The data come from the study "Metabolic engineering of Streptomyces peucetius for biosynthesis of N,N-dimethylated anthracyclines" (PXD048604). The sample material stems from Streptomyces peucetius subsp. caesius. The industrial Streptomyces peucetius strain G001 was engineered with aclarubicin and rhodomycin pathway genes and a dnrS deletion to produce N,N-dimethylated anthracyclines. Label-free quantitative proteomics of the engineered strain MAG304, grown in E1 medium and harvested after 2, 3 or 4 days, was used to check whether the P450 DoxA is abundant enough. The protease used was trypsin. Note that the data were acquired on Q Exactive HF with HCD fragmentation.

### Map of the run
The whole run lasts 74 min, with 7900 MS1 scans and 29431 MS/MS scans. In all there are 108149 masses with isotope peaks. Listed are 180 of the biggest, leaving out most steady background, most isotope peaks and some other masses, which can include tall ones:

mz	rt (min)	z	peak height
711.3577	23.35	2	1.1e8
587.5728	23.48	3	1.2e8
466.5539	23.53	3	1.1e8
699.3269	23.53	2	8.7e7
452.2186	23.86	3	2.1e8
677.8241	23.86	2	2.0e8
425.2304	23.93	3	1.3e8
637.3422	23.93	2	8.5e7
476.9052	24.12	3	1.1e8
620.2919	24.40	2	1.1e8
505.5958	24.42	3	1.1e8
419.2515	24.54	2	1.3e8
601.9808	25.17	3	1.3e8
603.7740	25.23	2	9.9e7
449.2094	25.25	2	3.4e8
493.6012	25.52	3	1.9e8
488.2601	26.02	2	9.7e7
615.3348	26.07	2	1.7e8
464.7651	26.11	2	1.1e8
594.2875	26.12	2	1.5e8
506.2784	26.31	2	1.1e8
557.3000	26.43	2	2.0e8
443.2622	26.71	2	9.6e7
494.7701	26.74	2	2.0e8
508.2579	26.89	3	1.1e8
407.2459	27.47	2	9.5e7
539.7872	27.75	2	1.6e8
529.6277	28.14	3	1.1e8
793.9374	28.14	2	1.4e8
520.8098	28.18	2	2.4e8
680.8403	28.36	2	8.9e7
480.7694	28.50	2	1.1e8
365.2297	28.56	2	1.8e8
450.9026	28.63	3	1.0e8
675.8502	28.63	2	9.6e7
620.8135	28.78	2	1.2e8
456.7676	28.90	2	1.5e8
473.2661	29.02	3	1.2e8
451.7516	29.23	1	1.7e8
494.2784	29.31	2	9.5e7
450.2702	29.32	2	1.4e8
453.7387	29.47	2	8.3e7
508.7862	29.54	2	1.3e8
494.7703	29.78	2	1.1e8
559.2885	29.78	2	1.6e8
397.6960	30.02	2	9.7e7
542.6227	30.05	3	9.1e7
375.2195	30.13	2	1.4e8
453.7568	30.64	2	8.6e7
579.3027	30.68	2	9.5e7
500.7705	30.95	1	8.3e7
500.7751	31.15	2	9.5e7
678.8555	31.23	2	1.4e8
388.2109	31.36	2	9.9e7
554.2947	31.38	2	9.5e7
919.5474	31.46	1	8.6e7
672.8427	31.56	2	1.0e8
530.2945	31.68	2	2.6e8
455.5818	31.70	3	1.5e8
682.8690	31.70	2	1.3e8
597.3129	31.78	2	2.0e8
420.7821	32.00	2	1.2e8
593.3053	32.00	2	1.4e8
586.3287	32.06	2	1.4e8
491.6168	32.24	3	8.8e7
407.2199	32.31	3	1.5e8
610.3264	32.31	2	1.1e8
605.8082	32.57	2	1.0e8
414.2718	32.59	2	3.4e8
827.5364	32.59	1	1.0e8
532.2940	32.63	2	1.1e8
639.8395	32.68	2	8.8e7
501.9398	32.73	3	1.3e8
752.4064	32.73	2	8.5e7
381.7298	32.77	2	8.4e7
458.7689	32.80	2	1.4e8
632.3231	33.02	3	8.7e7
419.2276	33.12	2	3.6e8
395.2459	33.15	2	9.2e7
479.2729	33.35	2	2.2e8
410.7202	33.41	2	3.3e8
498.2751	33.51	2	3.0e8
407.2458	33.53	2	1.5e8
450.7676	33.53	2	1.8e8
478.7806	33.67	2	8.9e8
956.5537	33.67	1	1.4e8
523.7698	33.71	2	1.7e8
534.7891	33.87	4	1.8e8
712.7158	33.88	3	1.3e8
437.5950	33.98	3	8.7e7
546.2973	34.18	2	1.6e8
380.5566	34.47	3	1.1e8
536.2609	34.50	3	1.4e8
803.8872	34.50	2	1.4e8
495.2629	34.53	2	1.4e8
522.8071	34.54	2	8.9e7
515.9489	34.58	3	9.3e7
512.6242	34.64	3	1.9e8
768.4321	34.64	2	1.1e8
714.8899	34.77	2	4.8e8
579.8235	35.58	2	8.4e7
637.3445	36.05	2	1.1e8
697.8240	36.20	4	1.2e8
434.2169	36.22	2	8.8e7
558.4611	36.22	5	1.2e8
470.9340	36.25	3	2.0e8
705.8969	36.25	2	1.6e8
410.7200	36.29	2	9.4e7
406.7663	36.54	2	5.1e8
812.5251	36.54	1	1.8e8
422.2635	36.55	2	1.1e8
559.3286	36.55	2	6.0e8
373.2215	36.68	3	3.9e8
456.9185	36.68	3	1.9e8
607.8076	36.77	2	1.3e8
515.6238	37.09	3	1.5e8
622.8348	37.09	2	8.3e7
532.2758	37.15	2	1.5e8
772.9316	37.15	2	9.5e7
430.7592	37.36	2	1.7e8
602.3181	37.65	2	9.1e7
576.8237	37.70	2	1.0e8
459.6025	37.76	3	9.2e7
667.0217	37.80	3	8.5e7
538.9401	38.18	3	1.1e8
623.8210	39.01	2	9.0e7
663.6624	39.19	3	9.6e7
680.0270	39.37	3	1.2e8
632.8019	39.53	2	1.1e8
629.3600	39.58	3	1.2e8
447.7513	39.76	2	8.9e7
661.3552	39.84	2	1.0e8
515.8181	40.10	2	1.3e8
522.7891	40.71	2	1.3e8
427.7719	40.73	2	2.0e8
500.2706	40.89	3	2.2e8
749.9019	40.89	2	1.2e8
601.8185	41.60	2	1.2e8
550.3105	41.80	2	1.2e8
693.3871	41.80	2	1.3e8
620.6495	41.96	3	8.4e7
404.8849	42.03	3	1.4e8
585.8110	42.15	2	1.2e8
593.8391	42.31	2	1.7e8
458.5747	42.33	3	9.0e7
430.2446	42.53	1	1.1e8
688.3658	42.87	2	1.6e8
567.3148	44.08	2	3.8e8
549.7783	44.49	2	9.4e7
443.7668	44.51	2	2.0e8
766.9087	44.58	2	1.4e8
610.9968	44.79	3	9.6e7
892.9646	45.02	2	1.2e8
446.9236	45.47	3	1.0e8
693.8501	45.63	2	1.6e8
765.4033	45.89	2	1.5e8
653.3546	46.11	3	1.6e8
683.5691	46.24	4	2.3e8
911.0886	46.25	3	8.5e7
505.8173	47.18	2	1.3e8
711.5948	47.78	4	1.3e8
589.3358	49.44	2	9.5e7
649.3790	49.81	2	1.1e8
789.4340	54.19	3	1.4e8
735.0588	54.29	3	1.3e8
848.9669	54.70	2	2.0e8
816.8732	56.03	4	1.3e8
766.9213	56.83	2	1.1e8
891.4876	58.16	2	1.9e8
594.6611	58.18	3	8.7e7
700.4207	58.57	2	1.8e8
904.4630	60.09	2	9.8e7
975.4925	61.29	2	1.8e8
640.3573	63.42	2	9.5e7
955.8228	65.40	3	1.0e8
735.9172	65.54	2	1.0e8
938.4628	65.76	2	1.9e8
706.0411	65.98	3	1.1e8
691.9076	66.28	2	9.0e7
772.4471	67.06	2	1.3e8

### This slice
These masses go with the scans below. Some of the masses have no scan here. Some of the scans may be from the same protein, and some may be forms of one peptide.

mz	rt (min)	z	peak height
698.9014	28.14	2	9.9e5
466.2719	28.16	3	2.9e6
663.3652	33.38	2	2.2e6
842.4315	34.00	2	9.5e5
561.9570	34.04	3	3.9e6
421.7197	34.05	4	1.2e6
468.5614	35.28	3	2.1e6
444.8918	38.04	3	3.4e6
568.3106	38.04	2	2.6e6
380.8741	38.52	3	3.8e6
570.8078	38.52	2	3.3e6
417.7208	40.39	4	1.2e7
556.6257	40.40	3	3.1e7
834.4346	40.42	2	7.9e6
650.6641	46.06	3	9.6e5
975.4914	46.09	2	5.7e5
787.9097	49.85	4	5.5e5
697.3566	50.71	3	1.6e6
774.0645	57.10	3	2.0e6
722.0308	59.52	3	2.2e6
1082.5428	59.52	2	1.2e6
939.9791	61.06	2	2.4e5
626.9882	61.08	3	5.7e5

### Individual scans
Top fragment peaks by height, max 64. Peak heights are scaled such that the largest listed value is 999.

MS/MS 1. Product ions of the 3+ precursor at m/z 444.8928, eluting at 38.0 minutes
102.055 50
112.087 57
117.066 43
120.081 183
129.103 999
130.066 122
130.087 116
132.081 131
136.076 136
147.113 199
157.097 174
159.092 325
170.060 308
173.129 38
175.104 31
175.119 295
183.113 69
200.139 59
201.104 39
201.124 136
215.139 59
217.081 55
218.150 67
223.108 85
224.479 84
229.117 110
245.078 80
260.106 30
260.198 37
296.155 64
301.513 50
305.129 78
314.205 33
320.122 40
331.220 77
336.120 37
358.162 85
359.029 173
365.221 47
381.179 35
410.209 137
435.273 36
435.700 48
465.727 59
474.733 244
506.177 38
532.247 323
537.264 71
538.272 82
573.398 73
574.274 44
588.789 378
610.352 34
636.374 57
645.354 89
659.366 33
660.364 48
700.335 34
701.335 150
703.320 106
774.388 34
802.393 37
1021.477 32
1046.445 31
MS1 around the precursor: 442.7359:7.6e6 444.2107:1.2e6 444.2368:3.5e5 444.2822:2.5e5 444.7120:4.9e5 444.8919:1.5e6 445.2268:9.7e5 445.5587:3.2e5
Candidates, best first:
#1 GVLDEVEMERR | 99%
Protein: ATP-binding cassette domain-containing protein (OGH68_29065, A0ABY6IG06)
Annotation: [(102.055, "immonium E"), (112.087, "immonium R-NH3"), (129.103, "a_2"), (157.097, "b_2"), (175.119, "y_1"), (201.124, "int(LD-CO)"), (217.081, "int(DE-CO)"), (229.117, "int(LD)"), (245.078, "int(DE)"), (296.155, "y_4++"), (331.220, "y_2"), (358.162, "int(LDE)"), (410.209, "y_6++"), (465.727, "y_7-H2O++"), (474.733, "y_7++"), (532.247, "y_8++"), (574.274, "y_4-NH3"), (588.789, "y_9++"), (703.320, "y_5-NH3"), (802.393, "y_6-NH3")]

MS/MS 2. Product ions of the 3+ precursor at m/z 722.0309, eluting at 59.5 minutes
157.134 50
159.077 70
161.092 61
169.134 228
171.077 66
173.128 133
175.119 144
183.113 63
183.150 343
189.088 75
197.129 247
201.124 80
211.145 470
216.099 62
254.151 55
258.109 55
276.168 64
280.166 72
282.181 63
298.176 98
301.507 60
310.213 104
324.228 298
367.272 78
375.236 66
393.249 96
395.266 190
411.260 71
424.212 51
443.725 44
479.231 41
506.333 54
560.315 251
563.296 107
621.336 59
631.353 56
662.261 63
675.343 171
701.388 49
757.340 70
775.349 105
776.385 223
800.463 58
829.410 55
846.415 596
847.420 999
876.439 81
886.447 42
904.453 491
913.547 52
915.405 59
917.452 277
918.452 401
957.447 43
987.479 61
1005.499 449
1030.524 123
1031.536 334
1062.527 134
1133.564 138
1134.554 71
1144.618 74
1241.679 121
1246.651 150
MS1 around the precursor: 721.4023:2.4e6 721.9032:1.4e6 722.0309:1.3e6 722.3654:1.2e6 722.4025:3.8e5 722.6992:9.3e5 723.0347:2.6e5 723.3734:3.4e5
Candidates, best first:
#1 STSQEEIISAITGATDNAVTR | 99%
Protein: ATP-binding cassette domain-containing protein (OGH68_29065, A0ABY6IG06)
Annotation: [(161.092, "a_2"), (171.077, "b_2-H2O"), (175.119, "y_1"), (189.088, "b_2"), (258.109, "b_3-H2O"), (276.168, "y_2"), (375.236, "y_3"), (424.212, "y_8++"), (443.725, "y_9-H2O++"), (560.315, "y_5"), (662.261, "b_6"), (675.343, "y_6"), (757.340, "b_7-H2O"), (775.349, "b_7"), (776.385, "y_7"), (829.410, "y_8-H2O"), (847.420, "y_8"), (886.447, "y_9-H2O"), (904.453, "y_9"), (957.447, "b_9-H2O"), (987.479, "y_10-H2O"), (1005.499, "y_10"), (1030.524, "y_20-NH3++")]
Likely interfering peptide: SLPLLAPMSEVAGR, charge 2, m/z 720.90; its peaks: b_2 201.124, b_3 298.176, b_4 411.260, y_8 846.415, y_9 917.452

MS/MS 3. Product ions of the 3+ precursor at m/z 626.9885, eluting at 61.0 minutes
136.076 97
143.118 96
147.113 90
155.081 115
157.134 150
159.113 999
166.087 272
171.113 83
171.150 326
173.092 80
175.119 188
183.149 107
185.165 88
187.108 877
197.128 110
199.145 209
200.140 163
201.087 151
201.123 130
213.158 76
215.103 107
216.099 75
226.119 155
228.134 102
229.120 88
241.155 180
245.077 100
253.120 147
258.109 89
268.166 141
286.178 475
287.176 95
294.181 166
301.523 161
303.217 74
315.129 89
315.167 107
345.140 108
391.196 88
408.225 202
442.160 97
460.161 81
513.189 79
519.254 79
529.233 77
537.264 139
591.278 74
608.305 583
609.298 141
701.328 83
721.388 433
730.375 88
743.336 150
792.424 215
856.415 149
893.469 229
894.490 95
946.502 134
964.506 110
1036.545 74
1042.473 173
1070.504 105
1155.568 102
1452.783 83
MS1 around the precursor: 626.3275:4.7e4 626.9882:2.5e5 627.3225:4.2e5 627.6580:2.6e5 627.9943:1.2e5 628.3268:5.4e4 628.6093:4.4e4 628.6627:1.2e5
Candidates, best first:
#1 SVVVSGAEDAATAIAENFK | 99%
Annotation: [(147.113, "y_1"), (155.081, "int(AT-H2O)"), (159.113, "a_2"), (171.150, "int(VV-CO)"), (173.092, "int(AT)"), (187.108, "b_2"), (199.145, "int(VV)"), (201.087, "int(AE)"), (216.099, "int(SGA)"), (245.077, "int(ED)"), (258.109, "int(GAE)"), (268.166, "b_3-H2O"), (286.178, "b_3"), (294.181, "y_2"), (315.129, "int(AEN)"), (315.167, "int(VSGA)"), (345.140, "int(SGAE)"), (391.196, "y_3-NH3"), (408.225, "y_3"), (519.254, "y_4-H2O"), (537.264, "y_4"), (591.278, "y_5-NH3"), (608.305, "y_5"), (721.388, "y_6"), (792.424, "y_7"), (893.469, "y_8"), (946.502, "y_9-H2O"), (964.506, "y_9")]

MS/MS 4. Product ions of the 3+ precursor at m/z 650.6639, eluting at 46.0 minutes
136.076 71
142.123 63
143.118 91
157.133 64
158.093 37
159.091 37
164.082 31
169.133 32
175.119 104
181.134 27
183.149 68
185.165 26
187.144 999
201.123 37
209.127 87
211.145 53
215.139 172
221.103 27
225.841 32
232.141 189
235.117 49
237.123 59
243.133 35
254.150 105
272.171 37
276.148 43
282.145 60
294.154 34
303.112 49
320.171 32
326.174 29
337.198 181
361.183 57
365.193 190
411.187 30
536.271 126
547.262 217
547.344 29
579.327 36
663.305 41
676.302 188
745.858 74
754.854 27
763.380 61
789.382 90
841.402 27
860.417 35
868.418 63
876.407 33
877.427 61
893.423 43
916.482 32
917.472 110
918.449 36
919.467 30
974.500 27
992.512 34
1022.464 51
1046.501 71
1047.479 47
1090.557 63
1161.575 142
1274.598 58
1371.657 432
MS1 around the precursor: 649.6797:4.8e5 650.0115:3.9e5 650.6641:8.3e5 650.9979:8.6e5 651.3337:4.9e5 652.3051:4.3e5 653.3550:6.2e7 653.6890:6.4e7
Candidates, best first:
#1 TIAGVHPIDEGAIEWEGR | 99%
Protein: ATP-binding cassette domain-containing protein (OGH68_29065, A0ABY6IG06)
Annotation: [(158.093, "y_1-NH3"), (159.091, "immonium W"), (175.119, "y_1"), (183.149, "int(PI-CO)"), (187.144, "a_2"), (211.145, "int(PI)"), (215.139, "b_2"), (232.141, "y_2"), (235.117, "int(HP)"), (243.133, "int(IE)"), (294.154, "int(GVH)"), (361.183, "y_3"), (365.193, "int(AGVH)"), (547.262, "y_4"), (579.327, "b_6"), (676.302, "y_5"), (745.858, "y_13-H2O++"), (754.854, "y_13++"), (789.382, "y_6"), (860.417, "y_7"), (868.418, "y_16++"), (1046.501, "y_9"), (1090.557, "b_11"), (1161.575, "b_12"), (1274.598, "y_11"), (1371.657, "y_12")]

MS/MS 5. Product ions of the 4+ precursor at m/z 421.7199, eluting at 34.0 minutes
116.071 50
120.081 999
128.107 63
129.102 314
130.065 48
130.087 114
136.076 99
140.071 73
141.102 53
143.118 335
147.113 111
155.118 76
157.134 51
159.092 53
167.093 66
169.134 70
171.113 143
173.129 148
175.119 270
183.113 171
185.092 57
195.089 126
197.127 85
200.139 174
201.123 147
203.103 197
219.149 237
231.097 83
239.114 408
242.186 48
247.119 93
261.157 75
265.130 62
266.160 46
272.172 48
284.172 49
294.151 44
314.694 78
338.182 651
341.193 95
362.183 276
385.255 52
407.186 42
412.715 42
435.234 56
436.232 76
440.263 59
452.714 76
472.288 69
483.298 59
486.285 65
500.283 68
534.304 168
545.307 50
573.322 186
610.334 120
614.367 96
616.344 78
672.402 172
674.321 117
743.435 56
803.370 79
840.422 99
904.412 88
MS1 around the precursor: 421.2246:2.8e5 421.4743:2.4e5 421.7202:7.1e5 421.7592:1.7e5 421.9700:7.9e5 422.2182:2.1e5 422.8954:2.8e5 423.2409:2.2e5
Candidates, best first:
#1 THVPVFVTESM(ox)VGHK | 99%
Protein: Small ribosomal subunit protein uS19 (rpsS, A0ABY6IAB1)
Annotation: [(120.081, "immonium F"), (129.102, "y_1-H2O"), (130.087, "y_1-NH3"), (147.113, "y_1"), (239.114, "b_2"), (266.160, "y_2-H2O"), (284.172, "y_2"), (294.151, "y_5++"), (338.182, "b_3"), (341.193, "y_3"), (435.234, "b_4"), (440.263, "y_4"), (452.714, "y_8++"), (534.304, "b_5"), (610.334, "y_6-CH4SO"), (803.370, "y_7"), (840.422, "y_8-CH4SO"), (904.412, "y_8")]

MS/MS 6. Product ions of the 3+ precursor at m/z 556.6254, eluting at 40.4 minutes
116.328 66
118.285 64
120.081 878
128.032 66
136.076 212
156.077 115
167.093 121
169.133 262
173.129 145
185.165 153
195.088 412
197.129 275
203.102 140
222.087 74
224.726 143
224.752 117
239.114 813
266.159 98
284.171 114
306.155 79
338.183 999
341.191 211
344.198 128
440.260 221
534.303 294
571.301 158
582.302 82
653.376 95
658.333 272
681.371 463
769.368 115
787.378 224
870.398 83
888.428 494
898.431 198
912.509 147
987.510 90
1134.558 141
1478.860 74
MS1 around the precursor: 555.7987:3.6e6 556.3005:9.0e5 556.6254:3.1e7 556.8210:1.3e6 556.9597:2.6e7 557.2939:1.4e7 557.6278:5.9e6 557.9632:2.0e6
Compared with scan 5, this peptide measures about 16.00 Da lighter. Shared peaks include scan 5's b_2, b_3, b_5, y_2, y_3 and y_4. Shifted by that mass: that scan's y_7 to 787.378, y_8 to 888.428.
Candidates, best first:
#1 THVPVFVTESMVGHK | 99%
Protein: Small ribosomal subunit protein uS19 (rpsS, A0ABY6IAB1)
Annotation: [(120.081, "immonium F"), (167.093, "int(GH-CO)"), (169.133, "int(VP-CO)"), (195.088, "int(GH)"), (197.129, "int(VP)"), (239.114, "b_2"), (266.159, "y_2-H2O"), (284.171, "y_2"), (338.183, "b_3"), (341.191, "y_3"), (344.198, "int(PVF)"), (440.260, "y_4"), (534.303, "b_5"), (571.301, "y_5"), (653.376, "a_6"), (658.333, "y_6"), (681.371, "b_6"), (769.368, "y_7-H2O"), (787.378, "y_7"), (888.428, "y_8"), (1134.558, "y_10")]

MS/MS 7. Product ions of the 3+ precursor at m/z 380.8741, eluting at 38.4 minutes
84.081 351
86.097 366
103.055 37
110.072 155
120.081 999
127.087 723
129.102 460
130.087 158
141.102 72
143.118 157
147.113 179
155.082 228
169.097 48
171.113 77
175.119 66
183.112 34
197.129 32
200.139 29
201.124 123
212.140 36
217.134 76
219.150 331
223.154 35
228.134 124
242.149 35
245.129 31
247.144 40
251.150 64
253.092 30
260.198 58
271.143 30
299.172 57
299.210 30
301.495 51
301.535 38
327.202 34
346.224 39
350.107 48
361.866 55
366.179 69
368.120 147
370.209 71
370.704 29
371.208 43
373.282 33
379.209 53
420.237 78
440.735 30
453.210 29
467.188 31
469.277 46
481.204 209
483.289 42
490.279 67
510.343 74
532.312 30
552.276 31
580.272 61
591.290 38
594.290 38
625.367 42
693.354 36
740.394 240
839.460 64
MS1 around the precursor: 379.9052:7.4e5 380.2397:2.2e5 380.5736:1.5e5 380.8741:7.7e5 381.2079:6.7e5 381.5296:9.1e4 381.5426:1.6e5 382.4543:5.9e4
Candidates, best first:
#1 GPFVDDHLIK | 99%
Protein: Small ribosomal subunit protein uS19 (rpsS, A0ABY6IAB1)
Annotation: [(84.081, "immonium K-NH3"), (86.097, "immonium L/I"), (110.072, "immonium H"), (120.081, "immonium F"), (127.087, "a_2"), (129.102, "y_1-H2O"), (130.087, "y_1-NH3"), (147.113, "y_1"), (155.082, "b_2"), (217.134, "int(PF-CO)"), (219.150, "int(FV-CO)"), (223.154, "int(HL-CO)"), (245.129, "int(PF)"), (247.144, "int(FV)"), (251.150, "int(HL)"), (253.092, "int(DH)"), (260.198, "y_2"), (361.866, "y_9+++"), (366.179, "int(DHL)"), (368.120, "int(DDH)"), (370.704, "y_6++"), (373.282, "y_3"), (420.237, "y_7++"), (467.188, "int(VDDH)"), (481.204, "int(DDHL)"), (510.343, "y_4"), (625.367, "y_5"), (740.394, "y_6"), (839.460, "y_7")]

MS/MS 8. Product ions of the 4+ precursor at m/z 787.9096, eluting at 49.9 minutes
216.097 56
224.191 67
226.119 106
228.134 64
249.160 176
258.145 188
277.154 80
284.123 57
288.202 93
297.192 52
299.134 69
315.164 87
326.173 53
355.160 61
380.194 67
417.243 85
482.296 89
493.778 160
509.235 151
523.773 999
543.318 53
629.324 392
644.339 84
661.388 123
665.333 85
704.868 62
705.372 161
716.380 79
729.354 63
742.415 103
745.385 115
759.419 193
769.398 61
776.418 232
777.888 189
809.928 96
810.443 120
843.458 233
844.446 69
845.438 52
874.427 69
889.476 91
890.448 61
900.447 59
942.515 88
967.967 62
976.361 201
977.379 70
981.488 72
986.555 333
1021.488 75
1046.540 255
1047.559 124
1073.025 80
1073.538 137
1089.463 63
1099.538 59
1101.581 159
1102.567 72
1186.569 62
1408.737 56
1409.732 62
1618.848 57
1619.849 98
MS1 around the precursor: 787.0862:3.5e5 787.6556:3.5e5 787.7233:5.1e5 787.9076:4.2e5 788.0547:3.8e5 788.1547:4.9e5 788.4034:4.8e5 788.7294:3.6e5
Candidates, best first:
#1 SLGASFVQVNPLHSGVPGAPADPSPYRPSSR at M+1 | 90%
Annotation: [(216.097, "int(GAS)"), (226.119, "int(PGA)"), (258.145, "b_3"), (284.123, "int(PAD)"), (355.160, "int(APAD)"), (509.235, "int(PGAPAD)"), (523.773, "y_9++"), (644.339, "b_7-H2O"), (665.333, "y_12++"), (729.354, "y_14++"), (777.888, "y_15++"), (844.446, "y_7-H2O"), (845.438, "y_7-NH3"), (889.476, "b_9"), (890.448, "y_18-H2O++"), (967.967, "y_19++"), (1046.540, "y_9"), (1073.025, "y_21++")]

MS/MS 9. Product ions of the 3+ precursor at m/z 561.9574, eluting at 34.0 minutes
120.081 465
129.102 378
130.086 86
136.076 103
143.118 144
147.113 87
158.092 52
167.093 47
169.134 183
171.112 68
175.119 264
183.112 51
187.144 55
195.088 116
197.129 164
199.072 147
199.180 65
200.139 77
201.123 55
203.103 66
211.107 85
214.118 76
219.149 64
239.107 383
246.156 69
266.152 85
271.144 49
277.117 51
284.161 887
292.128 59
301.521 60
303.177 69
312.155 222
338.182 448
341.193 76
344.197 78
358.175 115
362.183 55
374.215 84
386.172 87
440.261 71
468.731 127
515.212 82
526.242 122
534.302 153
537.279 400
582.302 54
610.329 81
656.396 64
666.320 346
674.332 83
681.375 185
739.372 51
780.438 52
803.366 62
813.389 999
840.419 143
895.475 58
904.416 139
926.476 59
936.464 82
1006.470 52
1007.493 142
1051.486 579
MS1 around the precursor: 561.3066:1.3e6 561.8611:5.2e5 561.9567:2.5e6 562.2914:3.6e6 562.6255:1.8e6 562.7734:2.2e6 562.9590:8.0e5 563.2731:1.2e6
The same neutral mass as scan 5, at another charge and at about the same time. The peaks in common include that scan's b_3, b_5, y_1, y_3, y_4, y_7 and y_8.
Candidates, best first:
#1 THVPVFVTESM(ox)VGHK | 95%
Protein: Small ribosomal subunit protein uS19 (rpsS, A0ABY6IAB1)
Annotation: [(120.081, "immonium F"), (129.102, "y_1-H2O"), (130.086, "y_1-NH3"), (147.113, "y_1"), (338.182, "b_3"), (341.193, "y_3"), (440.261, "y_4"), (534.302, "b_5"), (610.329, "y_6-CH4SO"), (674.332, "y_6"), (681.375, "b_6"), (739.372, "y_7-CH4SO"), (780.438, "b_7"), (803.366, "y_7"), (840.419, "y_8-CH4SO"), (904.416, "y_8")]

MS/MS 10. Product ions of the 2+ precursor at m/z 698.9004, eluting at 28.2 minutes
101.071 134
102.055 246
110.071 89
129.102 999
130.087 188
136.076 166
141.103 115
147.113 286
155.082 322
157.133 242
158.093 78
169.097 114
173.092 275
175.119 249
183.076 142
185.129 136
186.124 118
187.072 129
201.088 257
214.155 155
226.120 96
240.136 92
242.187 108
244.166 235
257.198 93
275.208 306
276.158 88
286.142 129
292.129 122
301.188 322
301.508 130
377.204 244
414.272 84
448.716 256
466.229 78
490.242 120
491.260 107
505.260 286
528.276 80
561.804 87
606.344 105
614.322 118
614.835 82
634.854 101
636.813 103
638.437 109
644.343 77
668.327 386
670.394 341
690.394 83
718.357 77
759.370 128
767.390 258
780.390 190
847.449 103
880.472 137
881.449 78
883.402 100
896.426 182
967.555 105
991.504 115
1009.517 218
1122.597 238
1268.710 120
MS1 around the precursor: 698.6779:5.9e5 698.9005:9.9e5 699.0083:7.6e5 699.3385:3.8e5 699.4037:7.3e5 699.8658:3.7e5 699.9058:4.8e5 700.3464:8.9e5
Candidates, best first:
#1 KGPFVDDHLIKK | 99%
Protein: Small ribosomal subunit protein uS19 (rpsS, A0ABY6IAB1)
Annotation: [(110.071, "immonium H"), (129.102, "y_1-H2O"), (130.087, "y_1-NH3"), (147.113, "y_1"), (169.097, "b_2-NH3"), (186.124, "b_2"), (257.198, "y_2-H2O"), (275.208, "y_2"), (448.716, "b_8++"), (505.260, "b_9++"), (561.804, "b_10++"), (606.344, "y_10++"), (634.854, "y_11++"), (638.437, "y_5"), (644.343, "b_6"), (690.394, "parent-NH3++"), (759.370, "b_7"), (896.426, "b_8"), (967.555, "y_8"), (991.504, "b_9-H2O"), (1009.517, "b_9"), (1122.597, "b_10"), (1268.710, "y_11")]

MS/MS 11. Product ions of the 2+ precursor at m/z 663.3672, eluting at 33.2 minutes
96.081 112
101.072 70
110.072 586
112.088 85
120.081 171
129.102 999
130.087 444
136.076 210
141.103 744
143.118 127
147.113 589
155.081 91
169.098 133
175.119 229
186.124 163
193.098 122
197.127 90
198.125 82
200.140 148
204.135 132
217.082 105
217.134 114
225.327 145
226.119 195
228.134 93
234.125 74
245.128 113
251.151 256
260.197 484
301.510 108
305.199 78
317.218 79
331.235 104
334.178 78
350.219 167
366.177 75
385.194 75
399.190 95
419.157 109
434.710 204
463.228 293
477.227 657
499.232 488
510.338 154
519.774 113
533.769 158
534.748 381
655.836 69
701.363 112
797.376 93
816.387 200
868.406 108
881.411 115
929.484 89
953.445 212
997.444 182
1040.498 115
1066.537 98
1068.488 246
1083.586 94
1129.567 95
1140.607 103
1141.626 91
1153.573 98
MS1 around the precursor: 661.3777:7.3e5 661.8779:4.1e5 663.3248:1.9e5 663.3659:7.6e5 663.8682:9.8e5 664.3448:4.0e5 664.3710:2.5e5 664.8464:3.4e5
Compared with scan 7, the neutral mass is about 185.12 Da heavier. Recurring here: scan 7's y_1, y_2 and y_4.
Candidates, best first:
#1 K(cam)GPFVDDHLIK | 75%
#2 (cam)-KGPFVDDHLIK | 10%
These differ only in where the modification sits.
Protein: Small ribosomal subunit protein uS19 (rpsS, A0ABY6IAB1)
Annotation for the first candidate: [(110.072, "immonium H"), (120.081, "immonium F"), (129.102, "y_1-H2O"), (130.087, "y_1-NH3"), (147.113, "y_1"), (226.119, "b_2-NH3"), (260.197, "y_2"), (366.177, "int(DHL)"), (477.227, "b_8++"), (510.338, "y_4"), (533.769, "b_9++"), (701.363, "b_6"), (816.387, "b_7"), (953.445, "b_8"), (1066.537, "b_9"), (1083.586, "y_9"), (1140.607, "y_10")]

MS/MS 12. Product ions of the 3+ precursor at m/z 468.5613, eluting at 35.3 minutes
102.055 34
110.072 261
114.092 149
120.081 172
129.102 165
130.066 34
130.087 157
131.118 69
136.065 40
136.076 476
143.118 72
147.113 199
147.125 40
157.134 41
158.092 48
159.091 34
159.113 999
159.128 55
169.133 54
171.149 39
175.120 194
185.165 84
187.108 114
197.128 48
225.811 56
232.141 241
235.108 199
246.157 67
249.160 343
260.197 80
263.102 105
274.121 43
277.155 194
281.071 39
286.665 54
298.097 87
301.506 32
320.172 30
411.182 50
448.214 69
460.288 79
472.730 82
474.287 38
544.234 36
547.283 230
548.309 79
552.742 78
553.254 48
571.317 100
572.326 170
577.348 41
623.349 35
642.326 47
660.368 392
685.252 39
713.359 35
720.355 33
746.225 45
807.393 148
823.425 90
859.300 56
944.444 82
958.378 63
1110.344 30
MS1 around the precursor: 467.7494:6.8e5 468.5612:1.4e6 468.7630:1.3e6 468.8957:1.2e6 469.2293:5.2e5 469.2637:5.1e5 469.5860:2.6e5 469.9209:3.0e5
Candidates, best first:
#1 SVIC(cam)HSMDDVIK | 99%
Annotation: [(110.072, "immonium H"), (129.102, "y_1-H2O"), (130.087, "y_1-NH3"), (147.113, "y_1"), (159.113, "a_2"), (187.108, "b_2"), (260.197, "y_2"), (411.182, "int(IC(cam)H)"), (472.730, "y_8++"), (474.287, "y_4"), (544.234, "y_9-NH3++"), (552.742, "y_9++"), (720.355, "y_6"), (807.393, "y_7"), (944.444, "y_8")]

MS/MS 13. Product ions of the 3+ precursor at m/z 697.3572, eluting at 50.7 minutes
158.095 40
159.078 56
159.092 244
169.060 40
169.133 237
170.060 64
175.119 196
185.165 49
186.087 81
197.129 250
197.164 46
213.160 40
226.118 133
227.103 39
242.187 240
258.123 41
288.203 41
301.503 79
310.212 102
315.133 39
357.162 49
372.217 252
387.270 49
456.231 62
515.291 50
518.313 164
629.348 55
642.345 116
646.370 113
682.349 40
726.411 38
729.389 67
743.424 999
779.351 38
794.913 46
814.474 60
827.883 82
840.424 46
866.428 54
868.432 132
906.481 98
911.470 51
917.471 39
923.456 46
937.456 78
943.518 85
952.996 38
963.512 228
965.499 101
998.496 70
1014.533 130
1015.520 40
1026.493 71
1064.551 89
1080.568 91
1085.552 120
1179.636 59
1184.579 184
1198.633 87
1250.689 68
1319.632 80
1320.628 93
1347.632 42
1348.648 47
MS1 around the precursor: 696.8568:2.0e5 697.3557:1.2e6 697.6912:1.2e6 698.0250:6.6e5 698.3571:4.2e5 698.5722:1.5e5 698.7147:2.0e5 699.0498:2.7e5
Candidates, best first:
#1 WALRDPESATGYPQMVIR | 99%
Annotation: [(158.095, "y_1-NH3"), (159.078, "int(SA)"), (159.092, "immonium W"), (175.119, "y_1"), (185.165, "int(VI-CO)"), (213.160, "int(VI)"), (226.118, "int(PQ)"), (227.103, "int(PE)"), (258.123, "b_2"), (288.203, "y_2"), (357.162, "int(PQM)"), (372.217, "y_6++"), (387.270, "y_3"), (456.231, "int(PQMV)"), (518.313, "y_4"), (629.348, "y_5-NH3"), (642.345, "b_5"), (646.370, "y_5"), (743.424, "y_6"), (868.432, "b_7"), (906.481, "y_7"), (937.456, "b_8-H2O"), (963.512, "y_8"), (1026.493, "b_9"), (1064.551, "y_9"), (1184.579, "b_11"), (1319.632, "a_12"), (1320.628, "a_12 isotope"), (1347.632, "b_12")]

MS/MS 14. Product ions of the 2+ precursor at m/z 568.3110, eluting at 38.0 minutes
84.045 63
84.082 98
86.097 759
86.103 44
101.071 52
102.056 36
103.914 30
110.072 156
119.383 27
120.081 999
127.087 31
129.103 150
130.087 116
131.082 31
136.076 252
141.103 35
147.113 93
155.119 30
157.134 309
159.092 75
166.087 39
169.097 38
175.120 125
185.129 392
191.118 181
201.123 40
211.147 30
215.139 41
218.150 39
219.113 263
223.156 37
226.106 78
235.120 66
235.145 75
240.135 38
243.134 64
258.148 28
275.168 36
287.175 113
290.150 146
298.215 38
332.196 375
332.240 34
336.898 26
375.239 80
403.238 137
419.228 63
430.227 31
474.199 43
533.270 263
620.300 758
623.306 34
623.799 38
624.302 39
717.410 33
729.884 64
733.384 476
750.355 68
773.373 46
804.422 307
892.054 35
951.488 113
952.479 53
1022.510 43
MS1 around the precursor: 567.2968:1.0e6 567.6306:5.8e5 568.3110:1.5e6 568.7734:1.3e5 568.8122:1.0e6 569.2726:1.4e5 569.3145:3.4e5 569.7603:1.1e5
Candidates, best first:
#1 LAFAISGGSGQK | 99%
Annotation: [(84.045, "immonium Q-NH3"), (84.082, "immonium K-NH3"), (86.097, "immonium L/I"), (101.071, "immonium Q"), (120.081, "immonium F"), (129.103, "y_1-H2O"), (130.087, "y_1-NH3"), (147.113, "y_1"), (157.134, "a_2"), (185.129, "b_2"), (191.118, "int(AF-CO)"), (201.123, "int(IS)"), (219.113, "int(AF)"), (258.148, "y_2-NH3"), (275.168, "y_2"), (290.150, "int(AFA)"), (332.196, "b_3"), (375.239, "a_4"), (403.238, "b_4"), (419.228, "y_4"), (533.270, "y_6"), (620.300, "y_7"), (733.384, "y_8"), (804.422, "b_9"), (951.488, "y_10"), (1022.510, "y_11")]

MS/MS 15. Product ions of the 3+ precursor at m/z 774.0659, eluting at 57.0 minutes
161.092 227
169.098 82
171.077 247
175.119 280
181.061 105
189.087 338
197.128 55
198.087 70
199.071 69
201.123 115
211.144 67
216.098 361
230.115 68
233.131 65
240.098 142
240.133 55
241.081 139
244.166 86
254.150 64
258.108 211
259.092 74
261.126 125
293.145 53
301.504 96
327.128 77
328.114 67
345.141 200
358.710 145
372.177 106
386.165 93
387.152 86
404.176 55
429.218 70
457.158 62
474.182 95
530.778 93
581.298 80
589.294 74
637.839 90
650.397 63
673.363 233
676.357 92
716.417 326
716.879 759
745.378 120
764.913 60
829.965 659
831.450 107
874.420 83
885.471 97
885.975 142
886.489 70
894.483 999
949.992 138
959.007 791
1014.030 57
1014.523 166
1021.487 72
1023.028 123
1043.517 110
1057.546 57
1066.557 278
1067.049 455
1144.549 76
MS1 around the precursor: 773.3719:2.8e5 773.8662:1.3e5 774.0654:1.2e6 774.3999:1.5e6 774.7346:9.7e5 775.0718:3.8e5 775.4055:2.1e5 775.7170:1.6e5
Against scan 2, this peptide measures about 156.11 Da heavier. Shared peaks include that scan's b_2 and y_1. Moved by the same mass: scan 2's y_5 to 716.417 (y_6 here), y_6 to 831.450 (y_7 here).
Candidates, best first:
#1 STSQEEIISAITGATDNAVTRR | 99%
Protein: ATP-binding cassette domain-containing protein (OGH68_29065, A0ABY6IG06)
Annotation: [(161.092, "a_2"), (171.077, "b_2-H2O"), (175.119, "y_1"), (189.087, "b_2"), (198.087, "int(SQ-H2O)"), (201.123, "int(IS)"), (216.098, "int(SQ)"), (230.115, "int(TGA)"), (241.081, "int(EE-H2O)"), (258.108, "b_3-H2O"), (259.092, "int(EE)"), (327.128, "int(SQE-H2O)"), (345.141, "int(SQE)"), (358.710, "y_6++"), (372.177, "int(EEI)"), (386.165, "b_4-H2O"), (387.152, "b_4-NH3"), (404.176, "b_4"), (474.182, "int(SQEE)"), (530.778, "y_10++"), (581.298, "y_11++"), (637.839, "y_12++"), (673.363, "y_13++"), (716.417, "y_6"), (716.879, "y_14++"), (764.913, "y_15-NH3++"), (829.965, "y_16++"), (831.450, "y_7"), (885.471, "y_17-H2O++"), (885.975, "y_17-NH3++"), (894.483, "y_17++"), (949.992, "y_18-H2O++"), (959.007, "y_18++"), (1014.030, "y_19-H2O++"), (1014.523, "y_19-NH3++"), (1023.028, "y_19++"), (1043.517, "y_10-NH3"), (1057.546, "y_20-H2O++"), (1066.557, "y_20++")]

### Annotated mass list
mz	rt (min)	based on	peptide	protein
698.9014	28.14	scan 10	KGPFVDDHLIKK	rpsS
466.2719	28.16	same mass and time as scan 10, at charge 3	KGPFVDDHLIKK	rpsS
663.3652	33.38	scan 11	K(cam)GPFVDDHLIK (site uncertain)	rpsS
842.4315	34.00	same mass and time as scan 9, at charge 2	THVPVFVTESM(ox)VGHK	rpsS
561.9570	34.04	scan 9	THVPVFVTESM(ox)VGHK	rpsS
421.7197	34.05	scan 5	THVPVFVTESM(ox)VGHK	rpsS
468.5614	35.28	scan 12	SVIC(cam)HSMDDVIK	-
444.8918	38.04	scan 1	GVLDEVEMERR	ATP-binding cassette domain-containing protein (A0ABY6IG06)
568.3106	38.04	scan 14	LAFAISGGSGQK	-
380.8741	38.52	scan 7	GPFVDDHLIK	rpsS
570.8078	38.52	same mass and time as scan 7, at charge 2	GPFVDDHLIK	rpsS
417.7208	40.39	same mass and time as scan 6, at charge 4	THVPVFVTESMVGHK	rpsS
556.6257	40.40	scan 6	THVPVFVTESMVGHK	rpsS
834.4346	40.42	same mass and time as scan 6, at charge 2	THVPVFVTESMVGHK	rpsS
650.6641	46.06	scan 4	TIAGVHPIDEGAIEWEGR	ATP-binding cassette domain-containing protein (A0ABY6IG06)
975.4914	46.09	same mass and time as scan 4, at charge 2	TIAGVHPIDEGAIEWEGR	ATP-binding cassette domain-containing protein (A0ABY6IG06)
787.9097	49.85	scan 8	SLGASFVQVNPLHSGVPGAPADPSPYRPSSR at M+1	-
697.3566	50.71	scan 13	WALRDPESATGYPQMVIR	-
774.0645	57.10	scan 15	STSQEEIISAITGATDNAVTRR	ATP-binding cassette domain-containing protein (A0ABY6IG06)
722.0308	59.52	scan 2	STSQEEIISAITGATDNAVTR	ATP-binding cassette domain-containing protein (A0ABY6IG06)
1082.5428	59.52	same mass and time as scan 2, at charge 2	STSQEEIISAITGATDNAVTR	ATP-binding cassette domain-containing protein (A0ABY6IG06)
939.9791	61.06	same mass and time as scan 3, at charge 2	SVVVSGAEDAATAIAENFK	-
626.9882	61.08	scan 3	SVVVSGAEDAATAIAENFK	-

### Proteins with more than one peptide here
- Scans 1, 2, 4 and 15: 4 peptides of ATP-binding cassette domain-containing protein (OGH68_29065, A0ABY6IG06). These scans cover residues 54-71, 115-125 and 232-253 of its 262 residues.
- Scans 5, 6, 7, 9, 10 and 11: 4 peptides of Small ribosomal subunit protein uS19 (rpsS, A0ABY6IAB1). These scans cover residues 7-18 and 56-70 of its 93 residues.